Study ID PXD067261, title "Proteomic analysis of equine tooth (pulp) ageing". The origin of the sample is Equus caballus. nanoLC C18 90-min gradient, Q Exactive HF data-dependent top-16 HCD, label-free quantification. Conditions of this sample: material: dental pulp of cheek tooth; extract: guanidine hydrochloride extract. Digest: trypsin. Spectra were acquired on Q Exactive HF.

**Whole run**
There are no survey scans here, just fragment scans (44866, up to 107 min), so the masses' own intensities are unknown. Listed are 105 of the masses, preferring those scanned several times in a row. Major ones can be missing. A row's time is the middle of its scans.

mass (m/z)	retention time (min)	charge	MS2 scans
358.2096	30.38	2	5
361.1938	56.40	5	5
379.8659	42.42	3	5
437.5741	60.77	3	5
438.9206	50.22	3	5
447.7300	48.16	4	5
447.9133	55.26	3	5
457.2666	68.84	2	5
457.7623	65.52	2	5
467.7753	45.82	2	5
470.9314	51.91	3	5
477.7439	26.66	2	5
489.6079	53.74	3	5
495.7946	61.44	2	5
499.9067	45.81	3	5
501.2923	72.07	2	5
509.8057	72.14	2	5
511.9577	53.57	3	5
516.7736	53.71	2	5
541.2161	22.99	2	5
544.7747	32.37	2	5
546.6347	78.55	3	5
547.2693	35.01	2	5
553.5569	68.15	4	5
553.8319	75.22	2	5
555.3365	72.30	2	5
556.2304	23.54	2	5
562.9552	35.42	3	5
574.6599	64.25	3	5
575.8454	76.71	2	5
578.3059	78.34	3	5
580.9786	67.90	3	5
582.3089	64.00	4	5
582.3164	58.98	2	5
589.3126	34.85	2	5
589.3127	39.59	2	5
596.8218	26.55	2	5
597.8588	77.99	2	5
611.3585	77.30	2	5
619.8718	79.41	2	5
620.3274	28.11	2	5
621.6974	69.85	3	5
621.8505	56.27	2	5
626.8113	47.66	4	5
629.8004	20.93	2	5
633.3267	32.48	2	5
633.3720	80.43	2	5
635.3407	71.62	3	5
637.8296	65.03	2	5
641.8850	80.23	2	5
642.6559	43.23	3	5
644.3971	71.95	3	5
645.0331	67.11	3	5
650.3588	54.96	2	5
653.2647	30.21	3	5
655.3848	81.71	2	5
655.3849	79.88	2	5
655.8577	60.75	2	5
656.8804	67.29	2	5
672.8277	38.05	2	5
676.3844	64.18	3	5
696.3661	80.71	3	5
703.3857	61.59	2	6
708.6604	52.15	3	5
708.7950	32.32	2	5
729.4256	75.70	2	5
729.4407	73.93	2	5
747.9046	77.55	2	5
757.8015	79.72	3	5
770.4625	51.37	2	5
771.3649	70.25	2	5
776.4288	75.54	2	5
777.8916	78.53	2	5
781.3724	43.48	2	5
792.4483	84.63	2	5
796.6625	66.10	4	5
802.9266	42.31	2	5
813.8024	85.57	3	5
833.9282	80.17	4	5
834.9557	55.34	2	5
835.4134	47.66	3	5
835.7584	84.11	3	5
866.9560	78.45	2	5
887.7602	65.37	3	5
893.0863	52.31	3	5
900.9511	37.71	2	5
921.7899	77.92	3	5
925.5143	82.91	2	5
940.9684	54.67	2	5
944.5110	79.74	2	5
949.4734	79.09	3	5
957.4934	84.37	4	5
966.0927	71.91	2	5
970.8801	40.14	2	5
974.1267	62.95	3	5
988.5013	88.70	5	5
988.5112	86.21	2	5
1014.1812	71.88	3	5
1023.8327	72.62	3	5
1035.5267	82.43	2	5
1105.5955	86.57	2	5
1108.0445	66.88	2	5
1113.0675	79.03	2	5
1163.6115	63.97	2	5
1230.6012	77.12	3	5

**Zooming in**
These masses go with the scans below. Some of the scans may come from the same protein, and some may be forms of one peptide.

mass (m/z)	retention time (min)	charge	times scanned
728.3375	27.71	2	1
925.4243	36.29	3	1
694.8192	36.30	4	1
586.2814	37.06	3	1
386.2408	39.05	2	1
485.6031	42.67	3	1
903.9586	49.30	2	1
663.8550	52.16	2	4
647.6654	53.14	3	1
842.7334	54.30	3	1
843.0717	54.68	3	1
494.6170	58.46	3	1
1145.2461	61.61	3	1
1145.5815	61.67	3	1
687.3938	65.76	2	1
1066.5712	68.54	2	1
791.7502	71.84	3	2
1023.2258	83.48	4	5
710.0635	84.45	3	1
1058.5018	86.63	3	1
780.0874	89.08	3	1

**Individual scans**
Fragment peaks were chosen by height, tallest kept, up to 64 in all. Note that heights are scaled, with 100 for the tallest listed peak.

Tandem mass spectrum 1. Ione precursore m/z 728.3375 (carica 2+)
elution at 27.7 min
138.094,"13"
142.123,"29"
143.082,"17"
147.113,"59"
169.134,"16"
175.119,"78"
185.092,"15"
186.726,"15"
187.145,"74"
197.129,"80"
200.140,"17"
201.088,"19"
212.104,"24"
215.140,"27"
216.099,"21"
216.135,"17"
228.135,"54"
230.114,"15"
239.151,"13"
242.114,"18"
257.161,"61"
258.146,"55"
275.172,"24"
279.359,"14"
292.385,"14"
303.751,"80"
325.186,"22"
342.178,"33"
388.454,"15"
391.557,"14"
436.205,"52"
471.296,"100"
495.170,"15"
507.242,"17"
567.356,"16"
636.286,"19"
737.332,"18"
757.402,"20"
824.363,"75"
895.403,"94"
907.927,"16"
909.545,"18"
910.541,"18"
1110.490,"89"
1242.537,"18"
Peptide call: LTMSQASTEASSDK (prob. 99%)
Matched peaks: 895.403 [y9], 1110.490 [y11], 197.129 [b2-H2O], 824.363 [y8], 187.145 [a2], 147.113 [y1], 436.205 [y4], 215.140 [b2], 636.286 [y6], 737.332 [y7], 507.242 [y5]

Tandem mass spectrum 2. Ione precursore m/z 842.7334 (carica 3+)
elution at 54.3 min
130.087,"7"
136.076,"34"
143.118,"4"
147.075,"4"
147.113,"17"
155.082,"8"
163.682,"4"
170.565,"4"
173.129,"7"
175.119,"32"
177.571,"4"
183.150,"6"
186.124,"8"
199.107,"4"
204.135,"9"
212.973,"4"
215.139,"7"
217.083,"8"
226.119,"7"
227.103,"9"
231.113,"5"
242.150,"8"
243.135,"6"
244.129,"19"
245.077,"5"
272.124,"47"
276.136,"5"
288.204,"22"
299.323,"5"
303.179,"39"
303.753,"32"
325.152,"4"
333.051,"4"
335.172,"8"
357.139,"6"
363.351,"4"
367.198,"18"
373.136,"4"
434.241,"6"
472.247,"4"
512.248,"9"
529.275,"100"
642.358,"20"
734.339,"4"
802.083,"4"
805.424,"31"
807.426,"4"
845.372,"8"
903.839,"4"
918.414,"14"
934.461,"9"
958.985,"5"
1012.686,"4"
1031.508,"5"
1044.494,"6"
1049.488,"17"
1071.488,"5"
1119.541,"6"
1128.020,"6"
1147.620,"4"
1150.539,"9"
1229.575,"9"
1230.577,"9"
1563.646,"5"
Peptide call: DGVISVDRDSGQFTDEYLPEQR (prob. 99%)
Matched peaks: 529.275 [y4], 272.124 [b3], 303.179 [y2], 136.076 [Y immonium], 175.119 [y1], 805.424 [y6], 642.358 [y5], 244.129 [a3], 367.198 [b4-H2O], 1049.488 [y8], 1150.539 [y9], 1230.577 [b12 13C], 512.248 [y4-NH3], 934.461 [y7], 227.103 [int PE], 1229.575 [b12], 217.083 [int TD], 1128.020 [y19(2+)], 1044.494 [b10], 245.077 [int DE], 1071.488 [y18(2+)], 276.136 [int QF], 472.247 [b5], 199.107 [int PE-CO]

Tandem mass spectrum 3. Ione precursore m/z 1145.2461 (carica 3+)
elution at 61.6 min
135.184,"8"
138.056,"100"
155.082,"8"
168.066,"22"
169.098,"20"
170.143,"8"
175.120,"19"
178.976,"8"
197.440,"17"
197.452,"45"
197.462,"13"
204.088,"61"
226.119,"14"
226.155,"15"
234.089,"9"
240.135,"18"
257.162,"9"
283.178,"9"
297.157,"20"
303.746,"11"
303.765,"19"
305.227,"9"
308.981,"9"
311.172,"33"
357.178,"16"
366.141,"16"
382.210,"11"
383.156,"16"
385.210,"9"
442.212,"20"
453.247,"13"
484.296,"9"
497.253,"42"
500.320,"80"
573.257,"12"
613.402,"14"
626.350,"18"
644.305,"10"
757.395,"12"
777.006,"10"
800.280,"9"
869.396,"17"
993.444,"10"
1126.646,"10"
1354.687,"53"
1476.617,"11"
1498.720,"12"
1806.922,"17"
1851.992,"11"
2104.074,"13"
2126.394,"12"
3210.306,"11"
Peptide call: IQDVGLMPVGGMMPGAAPAAAAAPEAAEEDIPKQK selected as M+2 (prob. 60%)
Matched peaks: 500.320 [y4], 1354.687 [y12], 311.172 [int PVGG], 297.157 [int PGAA], 442.212 [int PVGGM], 626.350 [b6], 240.135 [int AAP], 1806.922 [y18], 357.178 [b3], 226.119 [int PGA], 613.402 [y5], 453.247 [int PAAAAA], 757.395 [b7], 573.257 [int PVGGMM], 382.210 [int PAAAA], 385.210 [int DVGL], 257.162 [y2-H2O]

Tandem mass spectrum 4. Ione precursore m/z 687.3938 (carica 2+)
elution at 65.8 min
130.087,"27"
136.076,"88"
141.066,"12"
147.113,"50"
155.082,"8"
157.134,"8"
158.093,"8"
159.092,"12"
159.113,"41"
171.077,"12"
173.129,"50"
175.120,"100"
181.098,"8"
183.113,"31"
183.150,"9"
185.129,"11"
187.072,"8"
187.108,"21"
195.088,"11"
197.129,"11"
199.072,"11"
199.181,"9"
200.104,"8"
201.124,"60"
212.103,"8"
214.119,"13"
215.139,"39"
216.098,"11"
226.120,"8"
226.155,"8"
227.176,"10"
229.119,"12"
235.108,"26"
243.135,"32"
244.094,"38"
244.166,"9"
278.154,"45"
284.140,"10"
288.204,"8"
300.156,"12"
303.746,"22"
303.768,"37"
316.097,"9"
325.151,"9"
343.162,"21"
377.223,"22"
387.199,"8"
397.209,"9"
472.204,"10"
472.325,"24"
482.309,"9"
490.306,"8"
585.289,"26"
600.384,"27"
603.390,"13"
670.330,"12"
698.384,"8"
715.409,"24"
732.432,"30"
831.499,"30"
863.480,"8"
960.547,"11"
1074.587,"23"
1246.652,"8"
Peptide call: ISVNEVELLVMK (prob. 99%)
Matched peaks: 201.124 [b2], 173.129 [a2], 147.113 [y1], 278.154 [y2], 183.113 [b2-H2O], 732.432 [y6], 831.499 [y7], 130.087 [y1-NH3], 715.409 [y6-NH3], 1074.587 [y9], 377.223 [y3], 343.162 [int VNE], 603.390 [y5], 960.547 [y8], 472.204 [int NEVE], 397.209 [b4-NH3], 325.151 [int VNE-H2O], 490.306 [y4]

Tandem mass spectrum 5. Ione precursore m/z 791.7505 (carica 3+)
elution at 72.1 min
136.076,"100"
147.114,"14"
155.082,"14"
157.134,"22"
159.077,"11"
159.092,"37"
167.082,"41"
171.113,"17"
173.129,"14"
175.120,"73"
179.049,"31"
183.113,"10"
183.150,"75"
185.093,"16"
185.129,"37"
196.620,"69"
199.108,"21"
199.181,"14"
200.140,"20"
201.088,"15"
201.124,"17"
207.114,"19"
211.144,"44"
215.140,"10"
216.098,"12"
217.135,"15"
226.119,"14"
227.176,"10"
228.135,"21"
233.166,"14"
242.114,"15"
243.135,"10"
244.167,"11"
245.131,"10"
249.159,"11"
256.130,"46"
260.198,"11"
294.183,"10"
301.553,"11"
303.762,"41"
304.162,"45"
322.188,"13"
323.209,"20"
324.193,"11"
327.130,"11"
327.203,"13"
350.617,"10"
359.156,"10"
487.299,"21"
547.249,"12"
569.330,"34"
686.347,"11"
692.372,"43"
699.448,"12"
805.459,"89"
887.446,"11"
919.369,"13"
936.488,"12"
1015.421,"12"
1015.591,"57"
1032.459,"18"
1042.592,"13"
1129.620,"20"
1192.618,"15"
Peptide call: IANDSSLNHEYLPILGLAEFR selected as M+1 (prob. 40%) / IANN(deam)SSLNHEYLPILGLAEFR selected as M+1 (prob. 15%) / IAN(deam)NSSLNHEYLPILGLAEFR selected as M+1 (prob. 15%) / IANNSSLN(deam)HEYLPILGLAEFR selected as M+1 (prob. 15%)
Matched peaks, assuming the first: 136.076 [Y immonium], 805.459 [y7], 175.120 [y1], 1015.591 [y9], 692.372 [y6], 185.129 [b2], 157.134 [a2], 226.119 [y3(2+)], 322.188 [y2]

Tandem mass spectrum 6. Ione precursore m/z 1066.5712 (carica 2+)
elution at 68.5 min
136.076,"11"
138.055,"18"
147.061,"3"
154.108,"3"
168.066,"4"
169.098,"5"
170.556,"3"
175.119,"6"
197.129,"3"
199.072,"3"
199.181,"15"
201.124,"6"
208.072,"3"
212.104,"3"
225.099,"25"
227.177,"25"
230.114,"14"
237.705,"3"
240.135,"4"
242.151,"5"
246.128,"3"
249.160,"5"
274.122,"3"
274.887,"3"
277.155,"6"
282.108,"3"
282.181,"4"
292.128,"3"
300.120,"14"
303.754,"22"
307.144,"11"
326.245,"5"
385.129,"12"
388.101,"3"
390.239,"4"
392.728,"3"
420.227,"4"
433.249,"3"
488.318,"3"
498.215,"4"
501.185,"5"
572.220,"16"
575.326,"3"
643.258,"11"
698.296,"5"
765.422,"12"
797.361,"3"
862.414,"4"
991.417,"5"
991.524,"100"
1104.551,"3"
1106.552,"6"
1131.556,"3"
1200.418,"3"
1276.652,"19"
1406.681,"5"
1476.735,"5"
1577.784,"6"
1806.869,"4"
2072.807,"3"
Peptide call: LLVTQTAEGLDPENYLSIR (prob. 99%)
Matched peaks: 991.524 [y8], 227.177 [b2], 1276.652 [y11], 199.181 [a2], 230.114 [int TQ], 765.422 [y6], 136.076 [Y immonium], 175.119 [y1], 201.124 [int VT], 1577.784 [y14], 1106.552 [y9], 277.155 [int YL], 249.160 [int YL-CO], 1476.735 [y13], 326.245 [b3], 1806.869 [y16], 212.104 [int TQ-H2O], 488.318 [y4]

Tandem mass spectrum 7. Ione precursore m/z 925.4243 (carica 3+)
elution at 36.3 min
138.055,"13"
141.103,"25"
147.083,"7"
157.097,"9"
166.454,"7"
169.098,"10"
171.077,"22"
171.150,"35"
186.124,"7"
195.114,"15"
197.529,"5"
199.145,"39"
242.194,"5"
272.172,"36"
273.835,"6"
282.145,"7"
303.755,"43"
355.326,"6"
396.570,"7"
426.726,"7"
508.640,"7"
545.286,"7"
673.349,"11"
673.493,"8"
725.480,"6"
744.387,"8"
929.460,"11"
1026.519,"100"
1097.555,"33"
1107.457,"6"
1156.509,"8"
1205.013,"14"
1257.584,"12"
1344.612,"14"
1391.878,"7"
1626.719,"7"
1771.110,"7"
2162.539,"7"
Peptide call: VVAPPPSPC(cam)EDGSHSC(cam)APGQAQC(cam)IPR (prob. 90%)
Matched peaks: 1026.519 [y9], 199.145 [b2], 272.172 [y2], 171.150 [a2], 1097.555 [y10], 141.103 [int AP-CO], 195.114 [int PP], 1344.612 [y12], 1257.584 [y11], 673.349 [y5], 929.460 [y8], 169.098 [int AP], 744.387 [y6], 545.286 [y4], 282.145 [int PPS], 1107.457 [y20(2+)]

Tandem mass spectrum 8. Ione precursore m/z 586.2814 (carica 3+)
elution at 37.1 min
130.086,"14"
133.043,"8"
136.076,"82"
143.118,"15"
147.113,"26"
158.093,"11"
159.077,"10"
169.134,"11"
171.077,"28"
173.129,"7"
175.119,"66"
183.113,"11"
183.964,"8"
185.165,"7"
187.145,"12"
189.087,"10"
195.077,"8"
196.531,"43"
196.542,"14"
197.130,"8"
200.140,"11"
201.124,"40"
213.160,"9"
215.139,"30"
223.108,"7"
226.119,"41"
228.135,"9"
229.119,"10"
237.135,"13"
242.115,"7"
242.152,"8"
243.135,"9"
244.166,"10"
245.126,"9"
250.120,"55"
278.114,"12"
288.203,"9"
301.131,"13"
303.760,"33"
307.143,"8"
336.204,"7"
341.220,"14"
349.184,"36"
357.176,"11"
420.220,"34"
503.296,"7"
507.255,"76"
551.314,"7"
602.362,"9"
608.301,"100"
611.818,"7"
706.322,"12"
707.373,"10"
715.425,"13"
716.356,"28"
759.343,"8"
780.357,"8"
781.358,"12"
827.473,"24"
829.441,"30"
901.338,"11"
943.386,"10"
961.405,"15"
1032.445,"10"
Peptide call: ELYHYADSAVTSASSR (prob. 90%)
Matched peaks: 608.301 [y6], 136.076 [Y immonium], 507.255 [y5], 175.119 [y1], 201.124 [int VT], 349.184 [y3], 420.220 [y4], 215.139 [a2], 171.077 [int TS-H2O], 961.405 [b8-H2O], 301.131 [int YH], 706.322 [b5], 158.093 [y1-NH3], 183.113 [int VT-H2O], 189.087 [int TS], 1032.445 [b9-H2O], 707.373 [y7], 159.077 [int SA], 245.126 [y2-NH3], 243.135 [b2], 759.343 [b6-H2O], 173.129 [int VT-CO]

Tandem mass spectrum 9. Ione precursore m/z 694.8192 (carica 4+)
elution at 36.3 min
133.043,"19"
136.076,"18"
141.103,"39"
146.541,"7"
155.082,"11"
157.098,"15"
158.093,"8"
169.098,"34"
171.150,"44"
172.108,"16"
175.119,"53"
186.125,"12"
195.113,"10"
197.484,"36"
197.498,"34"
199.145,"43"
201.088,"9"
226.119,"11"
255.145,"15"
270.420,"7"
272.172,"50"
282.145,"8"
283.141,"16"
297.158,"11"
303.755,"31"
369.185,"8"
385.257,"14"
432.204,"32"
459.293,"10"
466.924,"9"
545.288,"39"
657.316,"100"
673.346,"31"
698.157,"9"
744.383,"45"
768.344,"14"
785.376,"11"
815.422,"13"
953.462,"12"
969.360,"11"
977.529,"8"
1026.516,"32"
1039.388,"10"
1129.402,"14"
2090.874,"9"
Peptide call: VVAPPPSPC(cam)EDGSHSC(cam)APGQAQC(cam)IPR selected as M+2 (prob. 90%)
Matched peaks: 175.119 [y1], 272.172 [y2], 744.383 [y6], 171.150 [a2], 199.145 [b2], 545.288 [y4], 1026.516 [y9], 673.346 [y5], 133.043 [C(cam) immonium], 283.141 [int PGQ], 255.145 [y2-NH3], 385.257 [y3], 226.119 [int APG], 282.145 [int PPS], 158.093 [y1-NH3]

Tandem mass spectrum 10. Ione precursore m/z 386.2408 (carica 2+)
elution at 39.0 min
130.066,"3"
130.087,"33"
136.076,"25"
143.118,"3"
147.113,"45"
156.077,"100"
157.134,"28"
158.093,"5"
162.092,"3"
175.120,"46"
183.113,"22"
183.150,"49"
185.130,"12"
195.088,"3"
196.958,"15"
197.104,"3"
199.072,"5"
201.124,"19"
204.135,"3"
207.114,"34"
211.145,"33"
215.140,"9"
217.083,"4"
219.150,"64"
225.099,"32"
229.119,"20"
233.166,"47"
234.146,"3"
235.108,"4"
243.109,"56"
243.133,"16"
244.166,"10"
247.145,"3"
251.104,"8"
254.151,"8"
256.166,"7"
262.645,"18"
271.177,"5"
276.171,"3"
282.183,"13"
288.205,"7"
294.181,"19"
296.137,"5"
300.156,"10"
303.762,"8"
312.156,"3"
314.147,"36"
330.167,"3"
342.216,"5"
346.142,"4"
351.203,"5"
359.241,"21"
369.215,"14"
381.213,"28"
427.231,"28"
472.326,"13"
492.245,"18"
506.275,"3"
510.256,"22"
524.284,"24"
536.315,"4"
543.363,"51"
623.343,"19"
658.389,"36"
Peptide call: LDALAIR (prob. 65%) / DLALAIR (prob. 30%)
Different peptides fit this precursor.
Matched peaks, assuming the first: 543.363 [y5], 175.120 [y1], 658.389 [y6], 359.241 [y3], 229.119 [b2], 201.124 [a2], 472.326 [y4], 300.156 [b3], 288.205 [y2], 342.216 [y3-NH3], 271.177 [y2-NH3], 158.093 [y1-NH3]

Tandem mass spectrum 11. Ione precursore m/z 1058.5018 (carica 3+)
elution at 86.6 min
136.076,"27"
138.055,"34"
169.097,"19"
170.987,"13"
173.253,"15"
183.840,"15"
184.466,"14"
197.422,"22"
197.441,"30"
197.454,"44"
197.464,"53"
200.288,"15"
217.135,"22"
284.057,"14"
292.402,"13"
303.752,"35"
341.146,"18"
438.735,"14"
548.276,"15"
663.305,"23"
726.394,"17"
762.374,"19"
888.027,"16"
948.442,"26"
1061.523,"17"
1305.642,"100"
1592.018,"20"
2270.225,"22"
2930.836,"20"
Peptide call: ETQYVDDGFPTDFPAIAPFLADVDTSQGR selected as M+1 (prob. 60%)
Matched peaks: 1305.642 [y12], 136.076 [Y immonium], 948.442 [y9], 663.305 [y6], 762.374 [y7], 341.146 [b3-H2O], 1061.523 [y10], 548.276 [y5]

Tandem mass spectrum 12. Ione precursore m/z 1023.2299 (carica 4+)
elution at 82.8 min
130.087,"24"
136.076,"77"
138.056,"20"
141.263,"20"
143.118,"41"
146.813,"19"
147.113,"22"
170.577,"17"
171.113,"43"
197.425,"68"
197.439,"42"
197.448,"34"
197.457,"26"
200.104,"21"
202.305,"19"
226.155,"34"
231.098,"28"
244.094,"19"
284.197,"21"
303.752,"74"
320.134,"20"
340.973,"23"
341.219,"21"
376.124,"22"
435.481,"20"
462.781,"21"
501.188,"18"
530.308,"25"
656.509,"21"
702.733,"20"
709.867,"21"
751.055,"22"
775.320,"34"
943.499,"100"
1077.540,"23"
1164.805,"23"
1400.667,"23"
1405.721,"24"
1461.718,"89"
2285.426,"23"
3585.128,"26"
Peptide call: unassigned

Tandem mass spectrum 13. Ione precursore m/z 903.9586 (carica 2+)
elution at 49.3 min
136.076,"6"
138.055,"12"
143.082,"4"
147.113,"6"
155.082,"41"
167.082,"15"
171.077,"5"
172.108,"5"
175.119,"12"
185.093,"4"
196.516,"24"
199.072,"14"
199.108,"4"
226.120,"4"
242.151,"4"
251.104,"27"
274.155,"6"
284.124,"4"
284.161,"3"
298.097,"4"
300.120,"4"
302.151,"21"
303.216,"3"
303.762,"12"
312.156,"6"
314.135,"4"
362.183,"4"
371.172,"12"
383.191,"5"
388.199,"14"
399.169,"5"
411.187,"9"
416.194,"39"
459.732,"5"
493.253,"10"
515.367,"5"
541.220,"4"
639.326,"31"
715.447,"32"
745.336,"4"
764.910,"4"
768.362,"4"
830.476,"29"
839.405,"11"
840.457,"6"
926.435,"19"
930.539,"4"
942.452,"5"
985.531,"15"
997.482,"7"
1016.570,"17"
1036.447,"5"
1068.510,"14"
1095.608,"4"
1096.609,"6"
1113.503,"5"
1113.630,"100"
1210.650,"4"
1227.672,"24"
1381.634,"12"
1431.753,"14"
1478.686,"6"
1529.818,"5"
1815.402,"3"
Peptide call: DYPGFNPSVDAEVIRK (prob. 99%)
Matched peaks: 1113.630 [y10], 416.194 [int PGFN], 715.447 [y6], 830.476 [y7], 251.104 [a2], 1227.672 [y11], 302.151 [int PGF], 1016.570 [y9], 1431.753 [y13], 136.076 [Y immonium], 1096.609 [y10-NH3], 147.113 [y1], 515.367 [y4], 764.910 [y14(2+)], 1095.608 [y10-H2O], 1210.650 [y11-NH3], 303.216 [y2], 284.161 [int PSV]

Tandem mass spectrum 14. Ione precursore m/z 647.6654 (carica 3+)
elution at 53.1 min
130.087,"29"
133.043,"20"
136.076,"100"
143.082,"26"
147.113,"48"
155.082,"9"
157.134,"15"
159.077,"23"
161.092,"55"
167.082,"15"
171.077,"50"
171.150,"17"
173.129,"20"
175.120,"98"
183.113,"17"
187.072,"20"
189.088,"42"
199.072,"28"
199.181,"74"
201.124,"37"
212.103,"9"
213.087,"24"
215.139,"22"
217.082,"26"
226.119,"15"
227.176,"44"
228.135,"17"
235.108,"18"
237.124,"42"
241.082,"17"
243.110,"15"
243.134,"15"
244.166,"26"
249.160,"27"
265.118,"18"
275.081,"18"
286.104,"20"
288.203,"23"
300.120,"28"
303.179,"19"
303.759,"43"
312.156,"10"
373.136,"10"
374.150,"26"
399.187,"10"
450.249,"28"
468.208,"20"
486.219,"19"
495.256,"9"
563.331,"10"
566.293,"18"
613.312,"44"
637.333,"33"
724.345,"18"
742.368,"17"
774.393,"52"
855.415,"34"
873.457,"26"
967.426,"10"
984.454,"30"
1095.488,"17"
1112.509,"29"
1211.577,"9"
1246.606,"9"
Peptide call: ILSSESLVQENQYFQR (prob. 99%)
Matched peaks: 136.076 [Y immonium], 175.120 [y1], 199.181 [a2], 227.176 [b2], 613.312 [y4], 855.415 [y6], 984.454 [y7], 1112.509 [y8], 450.249 [y3], 303.179 [y2], 724.345 [y5-NH3], 1095.488 [y8-NH3], 967.426 [y7-NH3], 1211.577 [y9]

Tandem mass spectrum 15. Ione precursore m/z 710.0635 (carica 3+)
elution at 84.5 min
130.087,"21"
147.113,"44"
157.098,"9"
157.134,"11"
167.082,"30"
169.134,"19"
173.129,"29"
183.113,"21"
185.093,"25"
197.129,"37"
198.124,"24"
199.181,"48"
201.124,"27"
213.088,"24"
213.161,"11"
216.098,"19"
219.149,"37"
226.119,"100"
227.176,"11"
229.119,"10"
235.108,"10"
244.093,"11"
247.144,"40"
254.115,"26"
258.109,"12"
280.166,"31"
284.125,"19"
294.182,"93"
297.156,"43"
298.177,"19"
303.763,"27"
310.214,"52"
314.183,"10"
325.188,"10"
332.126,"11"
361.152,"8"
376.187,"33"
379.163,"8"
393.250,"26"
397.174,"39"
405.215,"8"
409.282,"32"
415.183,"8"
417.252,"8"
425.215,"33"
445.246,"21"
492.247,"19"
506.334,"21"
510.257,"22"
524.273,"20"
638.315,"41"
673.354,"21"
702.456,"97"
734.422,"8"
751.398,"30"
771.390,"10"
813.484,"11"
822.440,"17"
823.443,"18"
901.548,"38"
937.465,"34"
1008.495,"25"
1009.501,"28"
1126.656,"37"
Peptide call: (ac)-TSPSIFVEVPQAQPVLVFK (prob. 90%)
Matched peaks: 702.456 [y6], 294.182 [y2], 310.214 [int PVL], 147.113 [y1], 297.156 [int PQA], 397.174 [b4-H2O], 901.548 [y8], 197.129 [y3(2+)], 1126.656 [y10], 376.187 [int FVE], 425.215 [int PQAQ], 409.282 [int PVLV], 280.166 [int PSI-H2O], 393.250 [y3], 213.088 [b2-H2O], 510.257 [b5-H2O], 445.246 [int PSIF], 673.354 [int PSIFVE], 130.087 [y1-NH3], 506.334 [y4], 298.177 [int PSI], 813.484 [y7-NH3], 325.188 [int VPQ], 415.183 [b4]

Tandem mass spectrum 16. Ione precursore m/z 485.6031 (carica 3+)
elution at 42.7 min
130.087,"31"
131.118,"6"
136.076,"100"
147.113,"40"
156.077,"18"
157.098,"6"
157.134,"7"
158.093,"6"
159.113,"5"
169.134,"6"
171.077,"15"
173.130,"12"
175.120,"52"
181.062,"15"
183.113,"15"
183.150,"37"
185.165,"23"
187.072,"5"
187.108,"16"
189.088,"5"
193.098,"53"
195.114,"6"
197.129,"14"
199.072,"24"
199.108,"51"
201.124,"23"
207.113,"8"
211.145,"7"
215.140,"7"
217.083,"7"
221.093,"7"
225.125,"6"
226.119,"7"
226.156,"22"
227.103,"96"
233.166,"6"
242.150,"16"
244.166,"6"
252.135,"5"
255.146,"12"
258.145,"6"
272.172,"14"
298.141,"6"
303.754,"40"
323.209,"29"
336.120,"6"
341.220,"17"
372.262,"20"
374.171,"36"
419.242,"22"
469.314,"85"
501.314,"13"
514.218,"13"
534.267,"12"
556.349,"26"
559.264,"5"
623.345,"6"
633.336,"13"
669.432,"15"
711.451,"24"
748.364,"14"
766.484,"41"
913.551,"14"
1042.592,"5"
Peptide call: ESVPEFPLSPPKK (prob. 99%)
Matched peaks: 469.314 [y4], 766.484 [y7], 147.113 [y1], 374.171 [int PEF], 130.087 [y1-NH3], 323.209 [int PPK], 556.349 [y5], 199.072 [b2-H2O], 372.262 [y3], 669.432 [y6], 913.551 [y8], 217.083 [b2], 298.141 [b3-H2O], 1042.592 [y9], 189.088 [a2]

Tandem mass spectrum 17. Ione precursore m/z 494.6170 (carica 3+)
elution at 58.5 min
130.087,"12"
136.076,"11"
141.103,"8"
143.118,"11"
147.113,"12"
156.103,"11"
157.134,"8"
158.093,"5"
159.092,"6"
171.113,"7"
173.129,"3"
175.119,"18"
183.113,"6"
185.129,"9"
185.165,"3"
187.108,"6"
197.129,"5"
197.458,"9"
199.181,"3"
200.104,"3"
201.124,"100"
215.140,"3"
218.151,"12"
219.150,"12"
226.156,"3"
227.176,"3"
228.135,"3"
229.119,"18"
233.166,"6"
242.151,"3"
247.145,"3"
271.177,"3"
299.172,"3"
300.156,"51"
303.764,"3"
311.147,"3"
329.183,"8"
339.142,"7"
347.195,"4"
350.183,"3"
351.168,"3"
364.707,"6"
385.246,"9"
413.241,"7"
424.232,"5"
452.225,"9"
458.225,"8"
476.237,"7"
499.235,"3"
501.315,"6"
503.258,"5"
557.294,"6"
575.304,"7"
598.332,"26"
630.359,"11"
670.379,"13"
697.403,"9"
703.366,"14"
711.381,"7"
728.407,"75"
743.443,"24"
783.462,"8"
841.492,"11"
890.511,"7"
Peptide call: DILADLIPKEQAR (prob. 98%)
Matched peaks: 201.124 [a2], 728.407 [y6], 300.156 [int LAD], 175.119 [y1], 229.119 [b2], 841.492 [y7], 385.246 [a4], 413.241 [b4], 711.381 [y6-NH3], 364.707 [y6(2+)], 503.258 [y4], 158.093 [y1-NH3]
Probable co-eluting peptide: QAVSMFLGAVEEAK/3 at m/z 493.92, with 147.113 [y1], 200.104 [b2], 218.151 [y2], 299.172 [b3], 347.195 [y3], 476.237 [y4], 575.304 [y5], 703.366 [y7]

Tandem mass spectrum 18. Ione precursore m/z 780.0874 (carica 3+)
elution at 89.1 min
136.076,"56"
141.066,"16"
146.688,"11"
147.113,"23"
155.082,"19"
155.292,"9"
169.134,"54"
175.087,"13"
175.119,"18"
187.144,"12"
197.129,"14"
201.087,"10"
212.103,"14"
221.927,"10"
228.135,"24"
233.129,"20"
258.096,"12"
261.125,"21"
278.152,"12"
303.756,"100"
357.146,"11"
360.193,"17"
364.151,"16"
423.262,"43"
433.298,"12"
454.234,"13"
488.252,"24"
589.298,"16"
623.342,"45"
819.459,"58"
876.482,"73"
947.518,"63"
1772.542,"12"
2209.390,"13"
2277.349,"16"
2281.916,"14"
Peptide call: GTAPYVQVFDSLLAGPVAEYLK (prob. 90%)
Matched peaks: 876.482 [y8], 947.518 [y9], 819.459 [y7], 136.076 [Y immonium], 169.134 [int PV-CO], 623.342 [y5], 423.262 [y3], 228.135 [int VQ], 488.252 [int PYVQ], 147.113 [y1], 261.125 [int PY], 233.129 [int PY-CO], 155.082 [int GP], 360.193 [int PYV], 589.298 [b6], 364.151 [int AEY], 141.066 [b2-H2O], 197.129 [int PV], 212.103 [b3-H2O], 201.087 [int AE]

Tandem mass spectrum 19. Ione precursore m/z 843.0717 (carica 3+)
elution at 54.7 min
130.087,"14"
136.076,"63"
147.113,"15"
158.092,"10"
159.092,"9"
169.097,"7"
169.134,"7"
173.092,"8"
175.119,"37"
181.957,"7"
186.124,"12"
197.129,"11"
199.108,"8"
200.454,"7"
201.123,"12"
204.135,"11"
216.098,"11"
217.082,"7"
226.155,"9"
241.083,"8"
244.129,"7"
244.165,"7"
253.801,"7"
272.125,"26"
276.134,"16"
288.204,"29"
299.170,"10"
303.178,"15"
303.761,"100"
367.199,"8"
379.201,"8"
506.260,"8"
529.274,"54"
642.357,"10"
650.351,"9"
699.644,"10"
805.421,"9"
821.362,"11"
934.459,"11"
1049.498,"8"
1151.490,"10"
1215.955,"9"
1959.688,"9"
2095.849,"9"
Peptide call: DGVISVDRDSGQFTDEYLPEQR selected as M+1 (prob. 90%)
Matched peaks: 136.076 [Y immonium], 529.274 [y4], 175.119 [y1], 272.125 [b3], 303.178 [y2], 934.459 [y7], 642.357 [y5], 158.092 [y1-NH3], 805.421 [y6], 1049.498 [y8], 367.199 [b4-H2O], 244.129 [a3]

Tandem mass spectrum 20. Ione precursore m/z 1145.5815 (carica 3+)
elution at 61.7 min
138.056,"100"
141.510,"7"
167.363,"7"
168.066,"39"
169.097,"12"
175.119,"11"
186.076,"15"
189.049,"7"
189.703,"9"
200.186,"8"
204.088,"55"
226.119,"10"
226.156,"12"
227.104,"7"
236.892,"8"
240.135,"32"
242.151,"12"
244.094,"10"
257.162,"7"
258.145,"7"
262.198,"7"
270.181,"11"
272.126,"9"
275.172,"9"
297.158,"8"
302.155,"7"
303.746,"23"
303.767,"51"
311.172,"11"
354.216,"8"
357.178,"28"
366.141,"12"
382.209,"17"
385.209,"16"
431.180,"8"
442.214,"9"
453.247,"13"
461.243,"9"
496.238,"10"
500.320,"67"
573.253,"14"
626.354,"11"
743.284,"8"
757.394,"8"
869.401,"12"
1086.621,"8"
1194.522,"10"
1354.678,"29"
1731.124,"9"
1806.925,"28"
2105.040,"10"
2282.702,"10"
Peptide call: IQDVGLMPVGGMMPGAAPAAAAAPEAAEEDIPKQK selected as M+3 (prob. 60%)
Matched peaks: 500.320 [y4], 240.135 [int AAP], 1354.678 [y12], 1806.925 [y18], 357.178 [b3], 382.209 [int PAAAA], 385.209 [int DVGL], 573.253 [int PVGGMM], 453.247 [int PAAAAA], 242.151 [b2], 626.354 [b6], 270.181 [int VGL], 311.172 [int PVGG], 496.238 [b5-NH3], 226.119 [int PGA], 275.172 [y2], 442.214 [int PVGGM], 272.126 [int DVG], 297.158 [int PGAA], 354.216 [int PKQ], 757.394 [b7], 302.155 [int GLM], 257.162 [y2-H2O], 258.145 [y2-NH3]

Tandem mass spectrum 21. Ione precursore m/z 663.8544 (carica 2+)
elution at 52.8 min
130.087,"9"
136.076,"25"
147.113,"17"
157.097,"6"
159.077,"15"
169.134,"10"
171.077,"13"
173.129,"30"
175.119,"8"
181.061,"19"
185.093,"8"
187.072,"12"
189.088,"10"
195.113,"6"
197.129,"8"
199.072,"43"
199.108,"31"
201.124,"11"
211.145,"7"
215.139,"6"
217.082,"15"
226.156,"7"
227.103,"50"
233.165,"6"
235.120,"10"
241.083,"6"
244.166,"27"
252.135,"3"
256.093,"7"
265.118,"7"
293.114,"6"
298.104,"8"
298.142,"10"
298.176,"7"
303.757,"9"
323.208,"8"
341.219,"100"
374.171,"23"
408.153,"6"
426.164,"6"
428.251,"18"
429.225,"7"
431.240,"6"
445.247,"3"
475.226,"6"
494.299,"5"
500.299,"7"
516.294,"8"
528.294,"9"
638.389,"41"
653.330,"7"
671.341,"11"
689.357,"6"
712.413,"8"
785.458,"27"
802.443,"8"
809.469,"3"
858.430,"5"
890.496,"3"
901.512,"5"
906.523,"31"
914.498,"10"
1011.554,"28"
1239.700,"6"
Relative to scan 16, this peptide measures about 128.09 Da lighter. The peaks in common include that scan's b2 and y1. Moved by the same mass: scan 16's y3 to 244.166 (y2 here), y4 to 341.219 (y3 here), y5 to 428.251 (y4 here), y7 to 638.389 (y6 here), y8 to 785.458 (y7 here).
Peptide call: ESVPEFPLSPPK (prob. 99%)
Matched peaks: 341.219 [y3], 227.103 [int PE], 199.072 [b2-H2O], 638.389 [y6], 199.108 [int PE-CO], 173.129 [int LS-CO], 1011.554 [y9], 785.458 [y7], 244.166 [y2], 374.171 [int PEF], 428.251 [y4], 147.113 [y1], 217.082 [b2], 671.341 [int PEFPLS], 201.124 [int LS], 914.498 [y8], 189.088 [a2], 298.142 [b3-H2O], 169.134 [int VP-CO], 130.087 [y1-NH3], 185.093 [int SP], 197.129 [int VP], 323.208 [y3-H2O], 211.145 [int PL], 298.176 [int PLS], 226.156 [y2-H2O], 157.097 [int SP-CO], 195.113 [int PP], 445.247 [int FPLS]

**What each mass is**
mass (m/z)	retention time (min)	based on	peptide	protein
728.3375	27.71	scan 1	LTMSQASTEASSDK	PADI2
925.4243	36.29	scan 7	VVAPPPSPC(cam)EDGSHSC(cam)APGQAQC(cam)IPR	NID2
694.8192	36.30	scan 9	VVAPPPSPC(cam)EDGSHSC(cam)APGQAQC(cam)IPR selected as M+2	NID2
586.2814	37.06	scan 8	ELYHYADSAVTSASSR	NID2
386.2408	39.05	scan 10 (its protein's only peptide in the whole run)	LDALAIR (uncertain)	PrdX deacylase domain-containing protein 1 (F6VJ01), if the peptide is right (rests on one peptide)
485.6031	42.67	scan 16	ESVPEFPLSPPKK	STMN1
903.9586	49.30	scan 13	DYPGFNPSVDAEVIRK	ANXA3
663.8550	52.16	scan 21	ESVPEFPLSPPK	STMN1
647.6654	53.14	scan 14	ILSSESLVQENQYFQR	PADI2
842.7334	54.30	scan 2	DGVISVDRDSGQFTDEYLPEQR	NID2
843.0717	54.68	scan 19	DGVISVDRDSGQFTDEYLPEQR selected as M+1	NID2
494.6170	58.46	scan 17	DILADLIPKEQAR	Citrate synthase (F6XMS1)
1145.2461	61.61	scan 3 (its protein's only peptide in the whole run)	IQDVGLMPVGGMMPGAAPAAAAAPEAAEEDIPKQK selected as M+2 (uncertain)	MRPL12, if the peptide is right (rests on one peptide)
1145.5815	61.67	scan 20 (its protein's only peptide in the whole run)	IQDVGLMPVGGMMPGAAPAAAAAPEAAEEDIPKQK selected as M+3 (uncertain)	MRPL12, if the peptide is right (rests on one peptide)
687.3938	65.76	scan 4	ISVNEVELLVMK	PSMD13
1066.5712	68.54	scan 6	LLVTQTAEGLDPENYLSIR	NID2
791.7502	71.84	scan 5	IANDSSLNHEYLPILGLAEFR selected as M+1 (only a guess)	-
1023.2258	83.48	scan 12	unknown	-
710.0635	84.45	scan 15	(ac)-TSPSIFVEVPQAQPVLVFK	GOT1
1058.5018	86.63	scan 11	ETQYVDDGFPTDFPAIAPFLADVDTSQGR selected as M+1 (uncertain)	NID2, if the peptide is right
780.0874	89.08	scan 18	GTAPYVQVFDSLLAGPVAEYLK	Adenylyl cyclase-associated protein (A0A9L0R5P4)

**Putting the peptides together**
- Scans 1 and 14: 2 peptides of Peptidyl arginine deiminase 2 (PADI2, F6ZCA4). These scans cover residues 79-92 and 531-546 of its 612 residues.
- Scans 2, 6, 7, 8, 9 and 19: 4 peptides of Nidogen 2 (NID2, F6VYL1). These scans cover residues 642-660, 683-698, 859-884 and 1349-1370 of its 1388 residues. Scan 11 may belong here too.
- Scans 16 and 21: 2 peptides of Stathmin (STMN1, K9K1Z1). These scans cover residues 30-42 of its 149 residues.